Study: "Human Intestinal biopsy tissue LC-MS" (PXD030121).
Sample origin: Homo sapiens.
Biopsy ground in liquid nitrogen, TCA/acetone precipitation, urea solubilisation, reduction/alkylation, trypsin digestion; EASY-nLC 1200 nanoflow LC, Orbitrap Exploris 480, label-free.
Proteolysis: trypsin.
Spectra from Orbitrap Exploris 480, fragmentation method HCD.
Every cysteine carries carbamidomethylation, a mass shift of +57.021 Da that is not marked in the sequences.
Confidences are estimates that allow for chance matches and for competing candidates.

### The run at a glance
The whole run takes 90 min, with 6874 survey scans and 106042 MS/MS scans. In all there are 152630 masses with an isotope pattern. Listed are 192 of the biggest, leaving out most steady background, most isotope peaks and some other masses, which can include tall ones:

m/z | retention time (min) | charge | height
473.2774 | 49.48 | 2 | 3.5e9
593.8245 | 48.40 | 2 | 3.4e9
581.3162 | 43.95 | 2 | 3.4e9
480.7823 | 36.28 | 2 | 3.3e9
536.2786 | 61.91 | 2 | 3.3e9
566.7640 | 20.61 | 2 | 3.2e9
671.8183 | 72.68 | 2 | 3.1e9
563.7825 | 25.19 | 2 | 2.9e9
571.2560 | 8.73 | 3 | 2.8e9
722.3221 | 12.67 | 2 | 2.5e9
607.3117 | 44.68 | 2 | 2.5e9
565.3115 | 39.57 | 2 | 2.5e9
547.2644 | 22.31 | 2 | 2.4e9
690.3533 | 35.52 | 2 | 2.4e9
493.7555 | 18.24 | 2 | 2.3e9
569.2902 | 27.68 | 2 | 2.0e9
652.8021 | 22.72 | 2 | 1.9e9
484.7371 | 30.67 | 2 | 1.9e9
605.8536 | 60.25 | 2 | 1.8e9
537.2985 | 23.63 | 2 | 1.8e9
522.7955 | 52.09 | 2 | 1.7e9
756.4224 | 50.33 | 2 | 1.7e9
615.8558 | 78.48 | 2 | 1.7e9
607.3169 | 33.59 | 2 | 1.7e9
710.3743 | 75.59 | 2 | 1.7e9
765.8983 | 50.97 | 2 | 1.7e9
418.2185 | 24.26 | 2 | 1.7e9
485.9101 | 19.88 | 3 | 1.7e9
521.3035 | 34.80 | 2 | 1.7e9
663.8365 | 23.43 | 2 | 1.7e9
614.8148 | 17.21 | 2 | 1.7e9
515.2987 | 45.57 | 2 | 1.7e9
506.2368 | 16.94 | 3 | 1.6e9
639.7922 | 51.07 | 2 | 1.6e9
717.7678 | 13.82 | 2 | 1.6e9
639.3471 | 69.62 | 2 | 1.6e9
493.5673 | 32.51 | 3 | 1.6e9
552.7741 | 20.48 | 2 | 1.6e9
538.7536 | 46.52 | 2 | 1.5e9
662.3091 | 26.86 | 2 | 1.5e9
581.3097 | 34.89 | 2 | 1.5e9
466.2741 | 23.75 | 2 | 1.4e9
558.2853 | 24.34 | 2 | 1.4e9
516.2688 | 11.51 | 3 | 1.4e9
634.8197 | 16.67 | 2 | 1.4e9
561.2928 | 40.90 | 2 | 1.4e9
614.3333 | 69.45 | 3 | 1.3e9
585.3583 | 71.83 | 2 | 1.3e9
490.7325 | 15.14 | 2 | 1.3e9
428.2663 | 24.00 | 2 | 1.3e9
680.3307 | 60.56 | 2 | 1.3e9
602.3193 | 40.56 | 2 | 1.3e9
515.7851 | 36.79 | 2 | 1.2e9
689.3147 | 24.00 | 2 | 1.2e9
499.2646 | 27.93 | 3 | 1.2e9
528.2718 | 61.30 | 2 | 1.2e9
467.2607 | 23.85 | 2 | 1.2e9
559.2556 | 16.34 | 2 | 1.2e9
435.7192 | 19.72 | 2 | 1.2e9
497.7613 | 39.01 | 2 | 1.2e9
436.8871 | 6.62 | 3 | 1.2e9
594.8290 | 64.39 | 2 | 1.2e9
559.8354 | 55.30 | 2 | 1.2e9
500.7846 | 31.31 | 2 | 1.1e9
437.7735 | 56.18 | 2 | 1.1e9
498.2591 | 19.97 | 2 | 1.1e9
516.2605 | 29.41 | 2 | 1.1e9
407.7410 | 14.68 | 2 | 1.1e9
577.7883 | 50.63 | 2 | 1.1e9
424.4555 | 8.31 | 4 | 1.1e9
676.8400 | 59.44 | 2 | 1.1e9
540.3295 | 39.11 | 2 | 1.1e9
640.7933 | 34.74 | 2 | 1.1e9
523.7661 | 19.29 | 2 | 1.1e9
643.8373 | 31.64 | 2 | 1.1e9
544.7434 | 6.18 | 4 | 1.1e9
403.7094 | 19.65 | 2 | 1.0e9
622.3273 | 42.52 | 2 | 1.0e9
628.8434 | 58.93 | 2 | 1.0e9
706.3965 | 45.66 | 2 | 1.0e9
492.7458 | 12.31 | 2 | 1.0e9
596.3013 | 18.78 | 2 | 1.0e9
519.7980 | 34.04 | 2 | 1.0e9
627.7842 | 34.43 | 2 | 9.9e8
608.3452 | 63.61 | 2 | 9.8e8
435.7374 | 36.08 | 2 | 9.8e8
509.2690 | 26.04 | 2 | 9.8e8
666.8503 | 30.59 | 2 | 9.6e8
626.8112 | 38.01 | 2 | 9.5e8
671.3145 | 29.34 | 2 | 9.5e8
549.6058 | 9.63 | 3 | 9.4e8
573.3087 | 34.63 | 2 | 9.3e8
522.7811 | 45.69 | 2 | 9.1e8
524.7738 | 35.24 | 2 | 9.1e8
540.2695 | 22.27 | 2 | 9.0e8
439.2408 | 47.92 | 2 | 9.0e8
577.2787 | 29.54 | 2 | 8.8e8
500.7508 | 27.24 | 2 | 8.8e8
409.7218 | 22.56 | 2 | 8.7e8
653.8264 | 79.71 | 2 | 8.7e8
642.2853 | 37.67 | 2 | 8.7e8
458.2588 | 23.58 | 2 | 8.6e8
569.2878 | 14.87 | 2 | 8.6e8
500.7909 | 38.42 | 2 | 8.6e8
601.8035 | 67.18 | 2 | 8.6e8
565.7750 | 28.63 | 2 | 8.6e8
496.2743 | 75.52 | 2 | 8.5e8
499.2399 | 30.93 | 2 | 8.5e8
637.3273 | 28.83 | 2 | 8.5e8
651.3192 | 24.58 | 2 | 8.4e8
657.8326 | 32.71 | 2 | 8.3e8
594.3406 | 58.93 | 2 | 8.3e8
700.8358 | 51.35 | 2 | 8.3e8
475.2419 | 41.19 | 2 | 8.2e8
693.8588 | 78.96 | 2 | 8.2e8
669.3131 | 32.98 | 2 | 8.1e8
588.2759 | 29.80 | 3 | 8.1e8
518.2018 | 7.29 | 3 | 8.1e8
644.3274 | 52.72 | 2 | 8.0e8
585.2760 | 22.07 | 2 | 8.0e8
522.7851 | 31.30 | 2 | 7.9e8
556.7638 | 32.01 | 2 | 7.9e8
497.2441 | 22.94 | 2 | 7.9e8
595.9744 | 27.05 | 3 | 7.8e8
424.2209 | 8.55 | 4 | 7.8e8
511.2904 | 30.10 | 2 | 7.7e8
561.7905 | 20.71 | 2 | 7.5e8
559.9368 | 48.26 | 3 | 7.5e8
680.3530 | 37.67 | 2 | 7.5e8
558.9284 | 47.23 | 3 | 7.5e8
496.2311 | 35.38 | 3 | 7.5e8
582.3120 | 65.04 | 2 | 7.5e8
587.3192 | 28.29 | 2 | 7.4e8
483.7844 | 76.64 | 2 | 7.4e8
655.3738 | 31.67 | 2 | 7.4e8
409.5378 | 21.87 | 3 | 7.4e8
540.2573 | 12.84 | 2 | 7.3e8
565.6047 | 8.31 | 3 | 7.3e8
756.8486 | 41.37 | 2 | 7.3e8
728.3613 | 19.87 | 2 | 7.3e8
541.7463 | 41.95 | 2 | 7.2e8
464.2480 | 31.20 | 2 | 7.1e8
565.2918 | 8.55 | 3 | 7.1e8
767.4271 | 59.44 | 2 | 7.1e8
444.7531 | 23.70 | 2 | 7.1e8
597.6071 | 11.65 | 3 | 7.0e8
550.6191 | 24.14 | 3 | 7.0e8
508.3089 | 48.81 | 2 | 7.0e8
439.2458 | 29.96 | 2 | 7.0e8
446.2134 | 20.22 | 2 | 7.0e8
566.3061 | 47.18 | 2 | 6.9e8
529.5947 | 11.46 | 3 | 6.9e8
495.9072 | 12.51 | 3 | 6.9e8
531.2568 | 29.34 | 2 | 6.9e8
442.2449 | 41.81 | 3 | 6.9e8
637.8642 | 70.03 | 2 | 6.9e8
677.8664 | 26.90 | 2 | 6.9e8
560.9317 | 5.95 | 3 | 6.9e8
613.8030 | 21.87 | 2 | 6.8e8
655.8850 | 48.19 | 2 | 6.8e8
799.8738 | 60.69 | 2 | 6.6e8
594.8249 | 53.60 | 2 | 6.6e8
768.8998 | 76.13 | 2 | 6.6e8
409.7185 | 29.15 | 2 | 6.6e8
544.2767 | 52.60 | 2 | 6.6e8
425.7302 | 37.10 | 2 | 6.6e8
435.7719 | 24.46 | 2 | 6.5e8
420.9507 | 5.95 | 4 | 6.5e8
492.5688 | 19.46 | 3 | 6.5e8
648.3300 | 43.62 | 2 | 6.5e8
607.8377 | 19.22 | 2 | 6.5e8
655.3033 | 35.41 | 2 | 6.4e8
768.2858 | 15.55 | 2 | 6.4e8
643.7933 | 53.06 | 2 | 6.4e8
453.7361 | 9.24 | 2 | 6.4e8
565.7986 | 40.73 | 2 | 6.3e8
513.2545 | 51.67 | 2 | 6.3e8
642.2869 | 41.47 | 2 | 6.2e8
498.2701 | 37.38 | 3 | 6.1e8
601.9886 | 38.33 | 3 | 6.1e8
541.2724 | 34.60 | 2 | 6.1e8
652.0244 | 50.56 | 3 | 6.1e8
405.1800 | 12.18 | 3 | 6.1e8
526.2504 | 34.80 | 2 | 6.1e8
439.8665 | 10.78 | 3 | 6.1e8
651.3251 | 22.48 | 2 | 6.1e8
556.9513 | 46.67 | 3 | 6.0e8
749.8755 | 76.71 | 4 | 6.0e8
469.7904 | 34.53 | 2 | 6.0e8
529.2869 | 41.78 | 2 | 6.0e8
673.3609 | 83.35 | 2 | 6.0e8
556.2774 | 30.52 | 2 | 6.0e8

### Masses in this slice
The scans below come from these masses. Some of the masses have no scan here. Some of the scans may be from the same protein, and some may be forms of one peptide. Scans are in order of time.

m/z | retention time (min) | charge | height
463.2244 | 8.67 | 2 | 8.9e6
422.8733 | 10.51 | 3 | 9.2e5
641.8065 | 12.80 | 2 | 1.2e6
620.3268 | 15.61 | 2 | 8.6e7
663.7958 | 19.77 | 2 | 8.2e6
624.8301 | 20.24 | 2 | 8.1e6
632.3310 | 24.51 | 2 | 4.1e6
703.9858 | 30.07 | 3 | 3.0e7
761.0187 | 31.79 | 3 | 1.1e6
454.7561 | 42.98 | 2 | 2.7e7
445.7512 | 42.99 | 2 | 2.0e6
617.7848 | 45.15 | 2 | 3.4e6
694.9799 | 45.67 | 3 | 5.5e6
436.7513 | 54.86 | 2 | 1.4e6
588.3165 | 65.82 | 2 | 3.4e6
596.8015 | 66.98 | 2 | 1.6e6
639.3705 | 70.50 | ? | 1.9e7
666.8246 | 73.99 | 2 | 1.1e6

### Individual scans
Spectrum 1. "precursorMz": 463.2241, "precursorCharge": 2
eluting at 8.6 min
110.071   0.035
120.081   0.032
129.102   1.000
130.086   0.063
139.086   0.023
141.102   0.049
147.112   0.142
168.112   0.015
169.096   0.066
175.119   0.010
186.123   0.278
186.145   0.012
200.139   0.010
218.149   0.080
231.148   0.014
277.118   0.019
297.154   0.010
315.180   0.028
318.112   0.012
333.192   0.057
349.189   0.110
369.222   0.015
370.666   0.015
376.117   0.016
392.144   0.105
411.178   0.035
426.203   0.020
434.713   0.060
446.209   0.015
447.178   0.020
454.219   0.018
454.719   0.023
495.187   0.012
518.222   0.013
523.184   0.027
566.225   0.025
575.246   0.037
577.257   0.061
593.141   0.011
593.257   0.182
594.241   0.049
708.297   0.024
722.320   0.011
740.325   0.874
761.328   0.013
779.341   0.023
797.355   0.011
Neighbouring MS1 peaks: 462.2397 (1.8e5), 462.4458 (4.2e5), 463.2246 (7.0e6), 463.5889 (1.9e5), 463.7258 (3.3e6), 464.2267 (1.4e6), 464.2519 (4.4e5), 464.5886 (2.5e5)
Explained peaks: imm(F) (120.081), y(1)-H2O+ (129.102), y(1)-NH3+ (130.086), y(1)+ (147.112), b(2)-H2O+ (168.112), b(2)-NH3+ (169.096), b(2)+ (186.123), y(2)-H2O+ (200.139), y(2)+ (218.149), int FE (277.118), b(3)-H2O+ (315.180), int DMA (318.112), b(3)+ (333.192), y(3)+ (349.189), y(6)++ (370.666), int EDM (376.117), int FED (392.144), y(7)-NH3++ (426.203), y(7)++ (434.713), y(4)-H2O+ (446.209), parent-H2O++ (454.219), int FEDM (523.184), y(5)-H2O+ (575.246), b(5)+ (577.257), y(5)+ (593.257), b(6)+ (708.297), y(6)-H2O+ (722.320), y(6)+ (740.325), b(7)-H2O+ (761.328), b(7)+ (779.341)
Putative peptide: GKFEDMAK (99%)

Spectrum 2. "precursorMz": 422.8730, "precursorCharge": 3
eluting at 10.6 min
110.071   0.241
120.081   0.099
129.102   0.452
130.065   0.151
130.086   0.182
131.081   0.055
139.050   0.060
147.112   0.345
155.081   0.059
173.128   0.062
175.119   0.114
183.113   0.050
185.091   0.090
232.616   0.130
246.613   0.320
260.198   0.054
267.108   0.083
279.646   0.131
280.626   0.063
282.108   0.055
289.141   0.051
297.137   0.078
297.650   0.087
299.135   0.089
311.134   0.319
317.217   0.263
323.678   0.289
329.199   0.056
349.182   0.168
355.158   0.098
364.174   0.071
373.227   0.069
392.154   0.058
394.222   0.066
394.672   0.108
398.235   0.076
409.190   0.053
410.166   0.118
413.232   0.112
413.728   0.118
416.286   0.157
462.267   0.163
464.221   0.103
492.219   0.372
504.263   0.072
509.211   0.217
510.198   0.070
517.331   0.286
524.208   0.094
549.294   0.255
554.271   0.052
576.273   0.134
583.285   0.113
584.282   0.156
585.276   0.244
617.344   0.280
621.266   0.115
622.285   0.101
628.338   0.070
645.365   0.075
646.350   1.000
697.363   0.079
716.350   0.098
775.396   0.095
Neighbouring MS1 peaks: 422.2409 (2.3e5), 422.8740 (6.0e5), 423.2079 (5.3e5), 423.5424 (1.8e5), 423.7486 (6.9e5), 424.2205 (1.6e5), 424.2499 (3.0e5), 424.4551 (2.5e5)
Explained peaks: imm(H) (110.071), b(2)+ (155.081), y(1)+ (175.119), int PS (185.091), b(5)++ (246.613), int EH (267.108), b(6)++ (311.134), y(6)++ (323.678), y(3)+ (349.182), b(4)+ (355.158), y(4)+ (462.267), a(5)+ (464.221), b(5)+ (492.219), y(5)+ (549.294), y(11)-H2O++ (576.273), y(11)++ (585.276), b(6)+ (621.266), y(6)-H2O+ (628.338), y(6)+ (646.350), y(7)+ (775.396)
Putative peptide: PGAEHEPSLSSR (99%)

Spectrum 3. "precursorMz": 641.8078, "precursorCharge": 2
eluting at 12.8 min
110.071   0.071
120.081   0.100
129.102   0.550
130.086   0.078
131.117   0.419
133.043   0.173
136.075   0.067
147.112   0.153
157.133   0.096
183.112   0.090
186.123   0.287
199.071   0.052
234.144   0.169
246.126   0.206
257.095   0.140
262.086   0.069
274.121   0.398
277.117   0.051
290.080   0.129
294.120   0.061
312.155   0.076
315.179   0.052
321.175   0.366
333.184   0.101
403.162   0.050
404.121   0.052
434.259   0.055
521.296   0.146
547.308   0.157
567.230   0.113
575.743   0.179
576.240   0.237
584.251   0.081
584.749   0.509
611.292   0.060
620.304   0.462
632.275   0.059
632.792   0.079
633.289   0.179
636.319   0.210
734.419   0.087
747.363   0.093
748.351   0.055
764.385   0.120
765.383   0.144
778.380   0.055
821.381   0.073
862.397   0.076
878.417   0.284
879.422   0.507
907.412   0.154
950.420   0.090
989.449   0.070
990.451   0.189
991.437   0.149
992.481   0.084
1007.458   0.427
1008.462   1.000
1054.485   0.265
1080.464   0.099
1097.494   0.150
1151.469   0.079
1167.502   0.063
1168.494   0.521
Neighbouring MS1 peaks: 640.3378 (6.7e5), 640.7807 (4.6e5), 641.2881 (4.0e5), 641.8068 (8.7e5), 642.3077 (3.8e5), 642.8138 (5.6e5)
Explained peaks: imm(F) (120.081), y(1)-H2O+ (129.102), y(1)-NH3+ (130.086), y(1)+ (147.112), b(2)+ (186.123), b(3)-H2O+ (315.179), parent-NH3++ (633.289), y(7)+ (821.381), y(8)+ (950.420), y(9)-NH3+ (1080.464), y(9)+ (1097.494)
Putative peptide: GKFEDMAK[+43.0058]ADK (40%)

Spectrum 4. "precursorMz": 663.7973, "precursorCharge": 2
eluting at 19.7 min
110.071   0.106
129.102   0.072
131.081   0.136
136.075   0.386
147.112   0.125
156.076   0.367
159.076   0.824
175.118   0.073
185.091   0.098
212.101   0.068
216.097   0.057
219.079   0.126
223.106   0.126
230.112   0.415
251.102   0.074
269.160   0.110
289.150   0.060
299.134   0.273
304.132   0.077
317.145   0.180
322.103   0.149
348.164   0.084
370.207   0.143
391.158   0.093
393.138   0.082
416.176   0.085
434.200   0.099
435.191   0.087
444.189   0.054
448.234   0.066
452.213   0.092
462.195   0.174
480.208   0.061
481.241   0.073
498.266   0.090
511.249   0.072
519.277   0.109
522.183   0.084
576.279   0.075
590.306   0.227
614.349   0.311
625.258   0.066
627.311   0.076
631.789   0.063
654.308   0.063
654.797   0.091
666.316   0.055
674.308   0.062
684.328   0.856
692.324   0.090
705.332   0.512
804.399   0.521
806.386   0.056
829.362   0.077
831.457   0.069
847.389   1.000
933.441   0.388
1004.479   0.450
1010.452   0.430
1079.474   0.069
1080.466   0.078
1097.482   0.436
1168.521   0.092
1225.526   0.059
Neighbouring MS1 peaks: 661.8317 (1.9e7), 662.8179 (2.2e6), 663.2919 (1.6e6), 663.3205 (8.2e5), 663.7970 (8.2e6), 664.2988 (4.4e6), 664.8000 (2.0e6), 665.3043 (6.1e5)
Explained peaks: imm(H) (110.071), a(2)+ (131.081), imm(Y) (136.075), y(1)+ (156.076), b(2)+ (159.076), b(3)-H2O+ (212.101), int GAS (216.097), int SY-CO (223.106), b(3)+ (230.112), int SY (251.102), y(2)+ (269.160), a(4)+ (289.150), b(4)-H2O+ (299.134), b(4)+ (317.145), y(3)+ (370.207), int GEQT (416.176), a(5)+ (452.213), b(5)-H2O+ (462.195), b(5)+ (480.208), y(4)-NH3+ (481.241), y(4)+ (498.266), b(6)-H2O+ (625.258), y(5)+ (627.311), parent-H2O++ (654.797), y(6)-H2O+ (666.316), y(6)+ (684.328), y(7)+ (847.389), y(8)+ (1010.452), y(9)-H2O+ (1079.474), y(9)-NH3+ (1080.466), y(9)+ (1097.482), y(10)+ (1168.521)
Putative peptide: TGASYYGEQTLH (99%)

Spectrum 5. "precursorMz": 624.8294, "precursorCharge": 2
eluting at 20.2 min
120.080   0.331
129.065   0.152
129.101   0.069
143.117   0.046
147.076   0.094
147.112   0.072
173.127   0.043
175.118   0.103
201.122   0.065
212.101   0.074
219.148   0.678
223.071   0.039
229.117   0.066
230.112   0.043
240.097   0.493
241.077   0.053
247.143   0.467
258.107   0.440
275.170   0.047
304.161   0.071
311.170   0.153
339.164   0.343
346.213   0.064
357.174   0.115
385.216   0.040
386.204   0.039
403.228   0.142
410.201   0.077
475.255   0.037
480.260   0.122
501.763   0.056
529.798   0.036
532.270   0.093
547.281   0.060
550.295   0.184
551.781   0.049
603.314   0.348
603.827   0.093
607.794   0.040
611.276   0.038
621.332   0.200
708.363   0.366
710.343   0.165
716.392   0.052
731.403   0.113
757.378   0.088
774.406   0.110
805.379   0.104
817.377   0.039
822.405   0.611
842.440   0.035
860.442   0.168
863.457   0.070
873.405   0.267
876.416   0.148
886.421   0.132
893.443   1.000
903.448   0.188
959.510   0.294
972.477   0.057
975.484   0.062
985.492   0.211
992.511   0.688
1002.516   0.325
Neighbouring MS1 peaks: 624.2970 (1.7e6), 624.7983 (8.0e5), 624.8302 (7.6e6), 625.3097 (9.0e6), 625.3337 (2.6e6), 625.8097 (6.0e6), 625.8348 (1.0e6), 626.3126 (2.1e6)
Explained peaks: imm(F) (120.080), y(1)-H2O+ (129.101), y(1)+ (147.112), a(2)+ (219.148), b(2)+ (247.143), y(2)+ (275.170), b(3)+ (346.213), y(3)-H2O+ (385.216), y(3)-NH3+ (386.204), y(3)+ (403.228), b(4)+ (475.255), y(8)++ (501.763), y(4)+ (532.270), b(9)++ (551.781), y(5)+ (603.314), y(6)-NH3+ (757.378), y(6)+ (774.406), y(7)-NH3+ (886.421), y(7)+ (903.448), y(8)-NH3+ (985.492), y(8)+ (1002.516)
Putative peptide: FVVEK[+43.0058]AEQQK (90%)

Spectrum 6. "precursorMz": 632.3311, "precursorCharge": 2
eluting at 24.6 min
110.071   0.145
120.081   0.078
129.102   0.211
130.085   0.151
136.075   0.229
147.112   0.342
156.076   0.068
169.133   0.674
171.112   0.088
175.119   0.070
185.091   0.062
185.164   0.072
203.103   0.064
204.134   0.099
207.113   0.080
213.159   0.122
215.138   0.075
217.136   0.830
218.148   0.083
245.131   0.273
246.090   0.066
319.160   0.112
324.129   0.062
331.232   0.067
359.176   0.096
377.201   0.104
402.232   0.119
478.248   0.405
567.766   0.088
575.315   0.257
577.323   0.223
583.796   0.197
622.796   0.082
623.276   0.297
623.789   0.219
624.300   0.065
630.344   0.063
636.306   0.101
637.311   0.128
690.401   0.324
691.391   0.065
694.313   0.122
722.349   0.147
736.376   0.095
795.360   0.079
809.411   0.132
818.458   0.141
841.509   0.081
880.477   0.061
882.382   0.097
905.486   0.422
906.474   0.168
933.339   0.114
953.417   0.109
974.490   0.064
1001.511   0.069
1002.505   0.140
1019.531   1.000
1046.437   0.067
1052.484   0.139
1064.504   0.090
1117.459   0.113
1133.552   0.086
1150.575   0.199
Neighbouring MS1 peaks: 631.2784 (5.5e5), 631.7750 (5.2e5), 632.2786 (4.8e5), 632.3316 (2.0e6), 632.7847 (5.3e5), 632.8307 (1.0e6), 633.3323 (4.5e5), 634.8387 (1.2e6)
Explained peaks: y(1)-H2O+ (129.102), y(1)-NH3+ (130.085), y(1)+ (147.112), int TT-H2O (185.091), int LV-CO (185.164), int TT (203.103), int LV (213.159), a(2)+ (217.136), b(2)+ (245.131), int MN (246.090), b(3)+ (359.176), y(3)+ (377.201), y(4)+ (478.248), y(5)+ (577.323), y(6)+ (690.401), y(7)+ (818.458), y(8)+ (905.486), y(9)-H2O+ (1001.511), y(9)-NH3+ (1002.505), y(9)+ (1019.531), y(10)-NH3+ (1133.552), y(10)+ (1150.575)
Putative peptide: LMNSQLVTTEK (99%)

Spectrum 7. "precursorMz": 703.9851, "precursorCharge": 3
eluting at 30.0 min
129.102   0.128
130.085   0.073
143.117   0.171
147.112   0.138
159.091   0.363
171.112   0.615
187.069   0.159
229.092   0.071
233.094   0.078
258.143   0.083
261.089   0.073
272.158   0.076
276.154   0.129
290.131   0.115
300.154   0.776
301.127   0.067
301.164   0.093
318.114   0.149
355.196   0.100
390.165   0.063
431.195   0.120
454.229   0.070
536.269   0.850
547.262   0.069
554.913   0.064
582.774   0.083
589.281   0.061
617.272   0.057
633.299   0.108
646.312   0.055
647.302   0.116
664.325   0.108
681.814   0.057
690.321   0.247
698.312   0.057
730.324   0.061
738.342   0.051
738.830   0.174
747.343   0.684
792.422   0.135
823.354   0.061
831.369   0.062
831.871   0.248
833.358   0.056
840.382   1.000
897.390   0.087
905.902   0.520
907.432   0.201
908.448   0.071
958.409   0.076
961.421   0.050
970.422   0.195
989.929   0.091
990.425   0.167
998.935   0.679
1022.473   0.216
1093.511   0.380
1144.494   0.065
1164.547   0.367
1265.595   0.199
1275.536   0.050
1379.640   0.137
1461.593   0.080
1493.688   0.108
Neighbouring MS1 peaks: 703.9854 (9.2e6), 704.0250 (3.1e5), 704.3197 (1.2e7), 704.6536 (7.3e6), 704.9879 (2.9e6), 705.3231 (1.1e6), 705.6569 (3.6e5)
Explained peaks: y(1)-H2O+ (129.102), y(1)-NH3+ (130.085), a(2)+ (143.117), y(1)+ (147.112), imm(W) (159.091), b(2)+ (171.112), int GE (187.069), int NN (229.092), int EM-CO (233.094), y(2)-H2O+ (258.143), int EM (261.089), a(3)+ (272.158), y(2)+ (276.154), b(3)+ (300.154), int WN (301.127), int PYE (390.165), b(4)+ (431.195), y(7)++ (454.229), y(4)+ (536.269), y(9)++ (547.262), y(10)++ (582.774), a(5)+ (589.281), b(5)+ (617.272), y(11)++ (633.299), y(5)-H2O+ (646.312), y(5)-NH3+ (647.302), y(5)+ (664.325), y(12)-NH3++ (681.814), y(12)++ (690.321), parent-NH3+++ (698.312), y(13)-H2O++ (738.342), y(13)-NH3++ (738.830), y(13)++ (747.343), y(6)+ (792.422), y(14)-H2O++ (831.369), y(14)-NH3++ (831.871), y(14)++ (840.382), y(15)-NH3++ (897.390), y(15)++ (905.902), y(16)-H2O++ (961.421), y(16)++ (970.422), y(17)-H2O++ (989.929), y(17)-NH3++ (990.425), y(17)++ (998.935), y(8)+ (1022.473), y(9)+ (1093.511), y(10)+ (1164.547), y(11)+ (1265.595), y(12)+ (1379.640), y(13)+ (1493.688)
Putative peptide: LGEMWNNTAADDKQPYEK (99%)

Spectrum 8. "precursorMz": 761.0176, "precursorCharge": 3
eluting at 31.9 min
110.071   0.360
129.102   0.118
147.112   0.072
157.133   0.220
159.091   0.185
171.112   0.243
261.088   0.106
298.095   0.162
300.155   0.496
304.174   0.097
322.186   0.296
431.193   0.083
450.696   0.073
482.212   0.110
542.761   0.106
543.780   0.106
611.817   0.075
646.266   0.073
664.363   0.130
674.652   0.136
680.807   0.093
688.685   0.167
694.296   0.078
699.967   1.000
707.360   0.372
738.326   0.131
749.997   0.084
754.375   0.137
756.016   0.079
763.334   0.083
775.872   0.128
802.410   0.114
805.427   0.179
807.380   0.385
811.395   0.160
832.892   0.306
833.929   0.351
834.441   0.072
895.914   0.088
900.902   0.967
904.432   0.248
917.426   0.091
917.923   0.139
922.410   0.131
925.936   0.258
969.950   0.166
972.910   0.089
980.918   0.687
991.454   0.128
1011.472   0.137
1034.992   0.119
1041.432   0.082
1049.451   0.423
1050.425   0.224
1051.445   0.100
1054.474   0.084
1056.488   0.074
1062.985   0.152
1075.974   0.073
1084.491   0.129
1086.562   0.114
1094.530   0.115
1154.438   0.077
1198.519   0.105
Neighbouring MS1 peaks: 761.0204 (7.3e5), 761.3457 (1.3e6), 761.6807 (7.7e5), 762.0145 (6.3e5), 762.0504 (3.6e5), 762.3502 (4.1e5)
Explained peaks: y(1)-H2O+ (129.102), y(1)+ (147.112), imm(W) (159.091), b(2)+ (171.112), b(3)+ (300.155), b(4)+ (431.193), y(5)+ (664.363), y(13)++ (775.872), y(14)++ (832.892), y(15)-NH3++ (917.426), y(15)-NH3++ iso1 (917.923), y(15)++ (925.936), y(16)++ (991.454), y(18)-NH3++ (1075.974), y(18)++ (1084.491)
Putative peptide: LGEMWNNTAADDK[+43.0058]QPYEKK (40%); or LGEMWNNTAADDKQPYEK[+43.0058]K (35%)
Same sequence; the site is what is uncertain.

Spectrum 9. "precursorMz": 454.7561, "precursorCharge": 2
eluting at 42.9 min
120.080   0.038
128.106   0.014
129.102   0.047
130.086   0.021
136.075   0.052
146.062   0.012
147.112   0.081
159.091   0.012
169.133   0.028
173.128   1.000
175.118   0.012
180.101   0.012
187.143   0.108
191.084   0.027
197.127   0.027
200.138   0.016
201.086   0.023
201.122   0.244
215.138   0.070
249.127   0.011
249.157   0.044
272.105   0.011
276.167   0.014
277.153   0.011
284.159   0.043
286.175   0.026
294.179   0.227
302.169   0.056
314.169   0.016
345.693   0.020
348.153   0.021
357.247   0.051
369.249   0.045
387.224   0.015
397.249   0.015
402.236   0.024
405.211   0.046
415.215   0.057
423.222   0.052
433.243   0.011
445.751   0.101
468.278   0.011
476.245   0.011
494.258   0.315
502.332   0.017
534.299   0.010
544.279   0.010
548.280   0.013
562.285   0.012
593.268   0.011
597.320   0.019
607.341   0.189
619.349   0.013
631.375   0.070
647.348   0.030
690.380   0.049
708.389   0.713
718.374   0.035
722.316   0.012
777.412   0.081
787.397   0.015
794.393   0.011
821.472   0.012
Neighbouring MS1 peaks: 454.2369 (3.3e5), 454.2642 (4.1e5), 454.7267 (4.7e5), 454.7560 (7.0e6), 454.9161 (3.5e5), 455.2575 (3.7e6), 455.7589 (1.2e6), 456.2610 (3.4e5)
Explained peaks: imm(F) (120.080), y(1)-H2O+ (129.102), y(1)-NH3+ (130.086), y(1)+ (147.112), a(2)+ (173.128), int LT-CO (187.143), int LT-H2O (197.127), int AE (201.086), b(2)+ (201.122), int LT (215.138), y(2)-H2O+ (276.167), y(2)-NH3+ (277.153), b(3)-H2O+ (284.159), int TIA (286.175), y(2)+ (294.179), b(3)+ (302.169), int IAE (314.169), y(6)-H2O++ (345.693), int AEF (348.153), y(7)-H2O++ (402.236), y(3)-H2O+ (405.211), int TIAE (415.215), y(3)+ (423.222), parent-H2O++ (445.751), b(5)-H2O+ (468.278), y(4)-H2O+ (476.245), y(4)+ (494.258), b(6)-H2O+ (597.320), y(5)+ (607.341), y(6)-H2O+ (690.380), y(6)+ (708.389), y(7)+ (821.472)
Putative peptide: SLTIAEFK (99%)

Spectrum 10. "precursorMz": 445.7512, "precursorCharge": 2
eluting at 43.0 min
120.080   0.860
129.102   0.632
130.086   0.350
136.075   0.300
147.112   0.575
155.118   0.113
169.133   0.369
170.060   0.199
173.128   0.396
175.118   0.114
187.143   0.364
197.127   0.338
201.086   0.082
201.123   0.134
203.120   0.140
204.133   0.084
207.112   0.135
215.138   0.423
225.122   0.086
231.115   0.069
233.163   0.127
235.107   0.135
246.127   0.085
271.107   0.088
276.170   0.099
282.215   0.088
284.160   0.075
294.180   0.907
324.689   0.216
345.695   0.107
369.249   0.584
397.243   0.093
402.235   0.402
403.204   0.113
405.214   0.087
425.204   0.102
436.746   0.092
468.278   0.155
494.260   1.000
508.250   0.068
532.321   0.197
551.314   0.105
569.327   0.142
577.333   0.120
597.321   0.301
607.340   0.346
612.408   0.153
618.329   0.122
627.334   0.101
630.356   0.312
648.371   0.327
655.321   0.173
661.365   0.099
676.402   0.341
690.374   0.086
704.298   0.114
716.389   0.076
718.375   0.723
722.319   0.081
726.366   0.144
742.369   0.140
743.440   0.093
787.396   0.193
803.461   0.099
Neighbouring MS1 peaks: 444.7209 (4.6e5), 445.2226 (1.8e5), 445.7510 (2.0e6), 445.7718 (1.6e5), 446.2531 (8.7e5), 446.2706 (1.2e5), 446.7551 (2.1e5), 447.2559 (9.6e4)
Compared with scan 9, this peptide measures about 18.01 Da lighter. Shared peaks include scan 9's b(2)+, y(1)+, y(2)+, y(4)+ and y(5)+. Moved by the same mass: scan 9's b(3)+ to 284.160, y(6)+ to 690.374, y(7)+ to 803.461.
Explained peaks: imm(F) (120.080), y(1)-H2O+ (129.102), y(1)-NH3+ (130.086), y(1)+ (147.112), int LT[-18.0106]-CO (169.133), a(2)+ (173.128), int LT[-18.0106] (197.127), int AE (201.086), b(2)+ (201.123), y(2)-H2O+ (276.170), b(3)+ (284.160), y(2)+ (294.180), y(6)++ (345.695), a(4)+ (369.249), b(4)+ (397.243), y(7)++ (402.235), y(3)-H2O+ (405.214), parent-H2O++ (436.746), b(5)+ (468.278), y(4)+ (494.260), a(6)+ (569.327), b(6)+ (597.321), y(5)+ (607.340), y(6)+ (690.374), y(7)+ (803.461)
Putative peptide: SLT[-18.0106]IAEFK (90%)

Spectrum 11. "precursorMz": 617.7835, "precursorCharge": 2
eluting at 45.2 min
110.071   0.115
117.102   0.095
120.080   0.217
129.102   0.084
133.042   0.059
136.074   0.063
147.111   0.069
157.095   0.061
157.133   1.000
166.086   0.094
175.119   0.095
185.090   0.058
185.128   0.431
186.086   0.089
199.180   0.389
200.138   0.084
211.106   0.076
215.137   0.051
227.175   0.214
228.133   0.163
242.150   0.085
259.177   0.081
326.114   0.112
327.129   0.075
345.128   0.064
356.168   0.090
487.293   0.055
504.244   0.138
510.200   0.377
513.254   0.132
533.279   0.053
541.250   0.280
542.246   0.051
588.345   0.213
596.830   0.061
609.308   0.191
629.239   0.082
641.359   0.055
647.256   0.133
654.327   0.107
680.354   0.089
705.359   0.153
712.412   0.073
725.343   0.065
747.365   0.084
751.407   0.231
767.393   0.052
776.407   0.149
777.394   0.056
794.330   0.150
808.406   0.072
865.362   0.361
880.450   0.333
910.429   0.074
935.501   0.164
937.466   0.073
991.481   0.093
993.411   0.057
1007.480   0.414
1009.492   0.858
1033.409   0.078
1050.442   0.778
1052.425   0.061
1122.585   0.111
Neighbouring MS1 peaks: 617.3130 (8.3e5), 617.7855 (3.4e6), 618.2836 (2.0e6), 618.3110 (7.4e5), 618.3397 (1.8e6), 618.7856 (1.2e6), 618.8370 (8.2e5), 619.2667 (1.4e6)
Explained peaks: imm(H) (110.071), imm(F) (120.080), imm(C(cam)) (133.042), a(2)+ (157.133), y(1)+ (166.086), b(2)+ (185.128), b(3)+ (242.150), y(2)+ (326.114), int AFH (356.168), y(4)+ (510.200), y(5)-H2O+ (629.239), y(5)+ (647.256), y(6)+ (794.330), y(7)+ (865.362), y(8)+ (993.411), y(9)-NH3+ (1033.409), y(9)+ (1050.442)
Putative peptide: ALGQAFHPSCF (99%)

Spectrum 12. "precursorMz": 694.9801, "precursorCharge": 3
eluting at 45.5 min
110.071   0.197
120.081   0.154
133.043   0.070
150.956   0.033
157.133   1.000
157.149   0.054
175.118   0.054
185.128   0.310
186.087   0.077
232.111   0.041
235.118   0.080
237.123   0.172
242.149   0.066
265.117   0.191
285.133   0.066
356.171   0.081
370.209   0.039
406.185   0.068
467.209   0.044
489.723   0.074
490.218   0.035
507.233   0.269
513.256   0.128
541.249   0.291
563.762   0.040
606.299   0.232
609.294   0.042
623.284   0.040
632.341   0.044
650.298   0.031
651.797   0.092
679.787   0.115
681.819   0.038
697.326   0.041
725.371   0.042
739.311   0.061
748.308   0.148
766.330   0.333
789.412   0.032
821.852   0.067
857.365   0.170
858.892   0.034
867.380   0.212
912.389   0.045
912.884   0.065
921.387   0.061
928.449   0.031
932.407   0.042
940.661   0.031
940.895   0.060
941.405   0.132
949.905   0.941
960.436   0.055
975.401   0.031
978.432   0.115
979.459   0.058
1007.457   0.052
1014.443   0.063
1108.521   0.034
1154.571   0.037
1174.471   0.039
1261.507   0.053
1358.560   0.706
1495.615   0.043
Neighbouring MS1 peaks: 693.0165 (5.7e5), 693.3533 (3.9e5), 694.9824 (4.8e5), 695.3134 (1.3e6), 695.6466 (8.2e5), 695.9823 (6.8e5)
Relative to scan 11, this peptide measures about 848.37 Da heavier. Recurring here: scan 11's b(2)+ and b(3)+. Shifted by that mass: scan 11's y(1)+ to 1014.443 (y(8)+ here), y(2)+ to 1174.471 (y(9)+ here), y(4)+ to 1358.560 (y(11)+ here), y(5)+ to 1495.615 (y(12)+ here).
Explained peaks: imm(H) (110.071), imm(F) (120.081), imm(C(cam)) (133.043), a(2)+ (157.133), y(1)+ (175.118), b(2)+ (185.128), int GQ (186.087), int HP (235.118), b(3)+ (242.149), int FH (285.133), int AFH (356.171), b(4)+ (370.209), y(3)+ (406.185), y(4)+ (507.233), y(5)+ (606.299), b(12)-H2O++ (650.298), y(11)++ (679.787), b(7)+ (725.371), b(13)++ (739.311), y(12)++ (748.308), y(6)+ (766.330), y(13)++ (821.852), y(14)++ (857.365), y(7)+ (867.380), y(15)-H2O++ (912.389), y(15)-NH3++ (912.884), y(15)++ (921.387), y(16)-H2O++ (940.895), y(16)-H2O++ iso1 (941.405), y(16)++ (949.905), y(8)+ (1014.443), y(9)+ (1174.471), y(10)+ (1261.507), y(11)+ (1358.560), y(12)+ (1495.615)
Putative peptide: ALGQAFHPSCFTCVTCAR (99%)

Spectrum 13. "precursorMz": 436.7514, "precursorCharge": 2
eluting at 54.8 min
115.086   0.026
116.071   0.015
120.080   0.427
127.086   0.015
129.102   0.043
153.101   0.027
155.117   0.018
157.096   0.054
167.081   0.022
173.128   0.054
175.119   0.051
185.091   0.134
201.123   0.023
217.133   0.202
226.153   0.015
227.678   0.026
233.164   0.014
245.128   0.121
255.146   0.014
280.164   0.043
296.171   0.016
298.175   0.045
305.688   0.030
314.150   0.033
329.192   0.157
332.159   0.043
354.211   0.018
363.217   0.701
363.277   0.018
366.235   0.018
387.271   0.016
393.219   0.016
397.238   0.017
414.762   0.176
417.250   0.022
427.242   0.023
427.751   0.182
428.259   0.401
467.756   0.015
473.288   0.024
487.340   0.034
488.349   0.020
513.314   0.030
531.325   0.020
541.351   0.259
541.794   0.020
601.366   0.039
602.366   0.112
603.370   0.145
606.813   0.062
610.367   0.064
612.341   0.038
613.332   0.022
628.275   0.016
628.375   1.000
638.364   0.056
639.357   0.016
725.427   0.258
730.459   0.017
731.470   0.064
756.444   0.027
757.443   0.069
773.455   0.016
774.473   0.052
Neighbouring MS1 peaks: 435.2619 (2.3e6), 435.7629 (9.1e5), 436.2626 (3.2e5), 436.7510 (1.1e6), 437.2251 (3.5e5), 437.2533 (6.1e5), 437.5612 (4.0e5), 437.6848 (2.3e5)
Explained peaks: imm(F) (120.080), y(1)+ (175.119), a(2)+ (217.133), int PK (226.153), b(2)+ (245.128), y(5)-H2O++ (305.688), y(6)-H2O++ (354.211), y(6)++ (363.217), y(5)-H2O+ (610.367), y(5)+ (628.375), y(6)+ (725.427)
Putative peptide: FPLDPKR (30%)

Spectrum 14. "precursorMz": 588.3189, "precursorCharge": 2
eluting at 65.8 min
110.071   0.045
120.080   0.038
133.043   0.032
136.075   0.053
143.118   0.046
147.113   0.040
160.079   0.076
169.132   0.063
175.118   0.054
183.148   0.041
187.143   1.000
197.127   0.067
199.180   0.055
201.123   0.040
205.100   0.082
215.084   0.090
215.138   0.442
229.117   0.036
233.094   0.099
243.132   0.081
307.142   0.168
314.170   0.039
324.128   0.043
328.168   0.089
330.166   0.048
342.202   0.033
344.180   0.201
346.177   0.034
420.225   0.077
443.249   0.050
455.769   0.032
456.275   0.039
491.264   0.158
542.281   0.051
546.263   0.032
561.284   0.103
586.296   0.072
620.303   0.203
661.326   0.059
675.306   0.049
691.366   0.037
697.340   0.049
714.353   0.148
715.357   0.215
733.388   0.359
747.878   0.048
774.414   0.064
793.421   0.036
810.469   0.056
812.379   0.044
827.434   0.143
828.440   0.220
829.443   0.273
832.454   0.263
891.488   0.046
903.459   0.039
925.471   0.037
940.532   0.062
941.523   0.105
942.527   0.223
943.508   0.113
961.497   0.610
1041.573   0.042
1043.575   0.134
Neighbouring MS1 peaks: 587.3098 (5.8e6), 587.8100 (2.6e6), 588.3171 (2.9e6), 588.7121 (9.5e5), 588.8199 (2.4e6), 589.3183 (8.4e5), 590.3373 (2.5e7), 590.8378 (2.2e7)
Explained peaks: imm(C(cam)) (133.043), y(1)+ (147.113), a(2)+ (187.143), b(2)-H2O+ (197.127), int EV-CO (201.123), b(2)+ (215.138), int EV (229.117), int LE (243.132), y(2)+ (307.142), int LEA (314.170), int LEV (342.202), b(3)+ (344.180), y(3)+ (420.225), b(4)+ (443.249), y(4)+ (491.264), y(5)+ (620.303), y(6)+ (733.388), y(7)+ (832.454), y(8)+ (961.497)
Putative peptide: TLEVLEALCK (99%)
Likely co-fragmented peptide: MTILQTYFR [z=2] - y(1)+ (175.118), b(2)+ (233.094), b(3)+ (346.177), y(4)+ (586.296), y(5)+ (714.353), y(6)+ (827.434), y(8)+ (1041.573)

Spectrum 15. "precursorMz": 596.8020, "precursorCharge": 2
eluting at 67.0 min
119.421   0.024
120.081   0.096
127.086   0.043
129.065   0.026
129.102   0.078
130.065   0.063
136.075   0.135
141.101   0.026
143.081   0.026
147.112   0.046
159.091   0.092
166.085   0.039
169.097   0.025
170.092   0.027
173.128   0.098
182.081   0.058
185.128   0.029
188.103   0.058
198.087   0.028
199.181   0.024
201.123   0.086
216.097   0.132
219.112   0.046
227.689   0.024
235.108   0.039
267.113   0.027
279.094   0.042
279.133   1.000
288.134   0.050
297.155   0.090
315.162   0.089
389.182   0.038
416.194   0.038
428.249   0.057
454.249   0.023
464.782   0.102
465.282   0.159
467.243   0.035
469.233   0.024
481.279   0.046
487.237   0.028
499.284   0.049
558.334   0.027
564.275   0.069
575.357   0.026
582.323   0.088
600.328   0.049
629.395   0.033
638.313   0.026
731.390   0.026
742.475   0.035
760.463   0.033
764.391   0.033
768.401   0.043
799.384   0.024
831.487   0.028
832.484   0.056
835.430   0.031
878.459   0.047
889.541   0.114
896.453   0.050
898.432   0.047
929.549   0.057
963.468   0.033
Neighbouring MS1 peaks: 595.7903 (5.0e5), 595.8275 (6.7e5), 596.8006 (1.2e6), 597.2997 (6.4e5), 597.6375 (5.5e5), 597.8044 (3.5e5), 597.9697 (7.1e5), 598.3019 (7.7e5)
Explained peaks: imm(Y) (136.075), imm(W) (159.091), int TV-CO (173.128), y(1)+ (182.081), int LA (185.128), a(2)+ (188.103), b(2)-H2O+ (198.087), int TV (201.123), b(2)+ (216.097), y(2)+ (279.133), int TW (288.134), b(3)-H2O+ (297.155), b(3)+ (315.162), y(3)-H2O+ (389.182), b(4)+ (428.249), b(5)-H2O+ (481.279), b(5)+ (499.284), b(6)-H2O+ (582.323), b(6)+ (600.328), b(7)-H2O+ (768.401), b(8)-H2O+ (896.453)
Putative peptide: NTVLATWQPY (99%)

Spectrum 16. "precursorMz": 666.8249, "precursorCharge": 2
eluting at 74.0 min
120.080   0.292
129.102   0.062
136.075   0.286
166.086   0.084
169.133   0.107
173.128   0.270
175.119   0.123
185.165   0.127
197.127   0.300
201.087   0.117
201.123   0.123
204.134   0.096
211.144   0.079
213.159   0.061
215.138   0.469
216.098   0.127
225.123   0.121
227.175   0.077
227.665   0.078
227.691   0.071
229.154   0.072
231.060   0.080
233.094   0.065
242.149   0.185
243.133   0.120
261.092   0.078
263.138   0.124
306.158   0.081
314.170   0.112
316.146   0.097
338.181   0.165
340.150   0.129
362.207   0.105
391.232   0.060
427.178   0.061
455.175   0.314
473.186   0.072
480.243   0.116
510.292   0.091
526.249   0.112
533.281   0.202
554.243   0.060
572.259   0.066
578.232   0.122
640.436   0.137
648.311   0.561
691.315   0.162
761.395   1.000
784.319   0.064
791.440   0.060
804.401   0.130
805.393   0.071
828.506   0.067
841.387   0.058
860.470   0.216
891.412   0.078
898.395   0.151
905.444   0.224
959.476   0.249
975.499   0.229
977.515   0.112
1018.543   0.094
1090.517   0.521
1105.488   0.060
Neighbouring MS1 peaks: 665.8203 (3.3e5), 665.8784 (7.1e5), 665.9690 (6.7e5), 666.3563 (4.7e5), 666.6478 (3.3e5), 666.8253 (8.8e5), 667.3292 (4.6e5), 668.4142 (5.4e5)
Explained peaks: y(1)+ (175.119), int VI-CO (185.165), int VI (213.159), a(2)+ (215.138), b(2)-H2O+ (225.123), int DD (231.060), b(2)+ (243.133), y(2)+ (306.158), y(5)-NH3++ (316.146), b(3)-H2O+ (340.150), b(4)-H2O+ (455.175), b(4)+ (473.186), y(4)+ (533.281), b(5)-H2O+ (554.243), b(5)+ (572.259), y(5)+ (648.311), y(6)+ (761.395), y(7)+ (860.470), y(9)+ (1090.517)
Putative peptide: ELDDVIDNIMR (99%)

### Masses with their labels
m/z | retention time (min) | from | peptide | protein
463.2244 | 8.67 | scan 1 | GKFEDMAK | HMGB1 (or a close relative)
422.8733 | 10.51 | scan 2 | PGAEHEPSLSSR | BORCS6
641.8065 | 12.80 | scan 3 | GKFEDMAK[+43.0058]ADK (only a guess) | HMGB1 (or a close relative), if the peptide is right
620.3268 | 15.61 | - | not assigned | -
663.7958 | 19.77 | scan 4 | TGASYYGEQTLH | EIF2A
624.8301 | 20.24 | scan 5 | FVVEK[+43.0058]AEQQK | PHB1
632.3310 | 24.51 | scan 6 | LMNSQLVTTEK | ST6GAL1
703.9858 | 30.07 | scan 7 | LGEMWNNTAADDKQPYEK | HMGB1
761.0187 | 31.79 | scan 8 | LGEMWNNTAADDK[+43.0058]QPYEKK (only a guess) | HMGB1, if the peptide is right
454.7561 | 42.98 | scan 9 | SLTIAEFK | TBCB
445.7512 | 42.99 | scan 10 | SLT[-18.0106]IAEFK | TBCB
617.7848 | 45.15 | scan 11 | ALGQAFHPSCF | FBLIM1
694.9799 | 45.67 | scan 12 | ALGQAFHPSCFTCVTCAR | FBLIM1
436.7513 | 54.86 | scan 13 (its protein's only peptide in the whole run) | FPLDPKR (only a guess) | THAP2, if the peptide is right (rests on one peptide)
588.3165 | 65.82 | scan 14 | TLEVLEALCK | BORCS6
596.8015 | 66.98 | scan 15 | NTVLATWQPY | EIF2A
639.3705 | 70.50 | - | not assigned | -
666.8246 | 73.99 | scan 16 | ELDDVIDNIMR | TFEB

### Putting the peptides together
- Scans 1 and 7: 2 peptides of High mobility group protein B1 (HMGB1, P09429). These scans cover residues 58-65 and 129-146 of its 215 residues. 1 of the peptides could also come from a close relative. Scans 3 and 8 may belong here too.
- Scans 2 and 14: 2 peptides of BLOC-1-related complex subunit 6 (BORCS6, Q96GS4). These scans cover residues 98-109 and 348-357 of its 357 residues.
- Scans 4 and 15: 2 peptides of Eukaryotic translation initiation factor 2A (EIF2A, Q9BY44). These scans cover residues 87-96 and 246-257 of its 585 residues.
- Scans 11 and 12: 2 peptides of Filamin-binding LIM protein 1 (FBLIM1, Q8WUP2). These scans cover residues 257-274 of its 373 residues.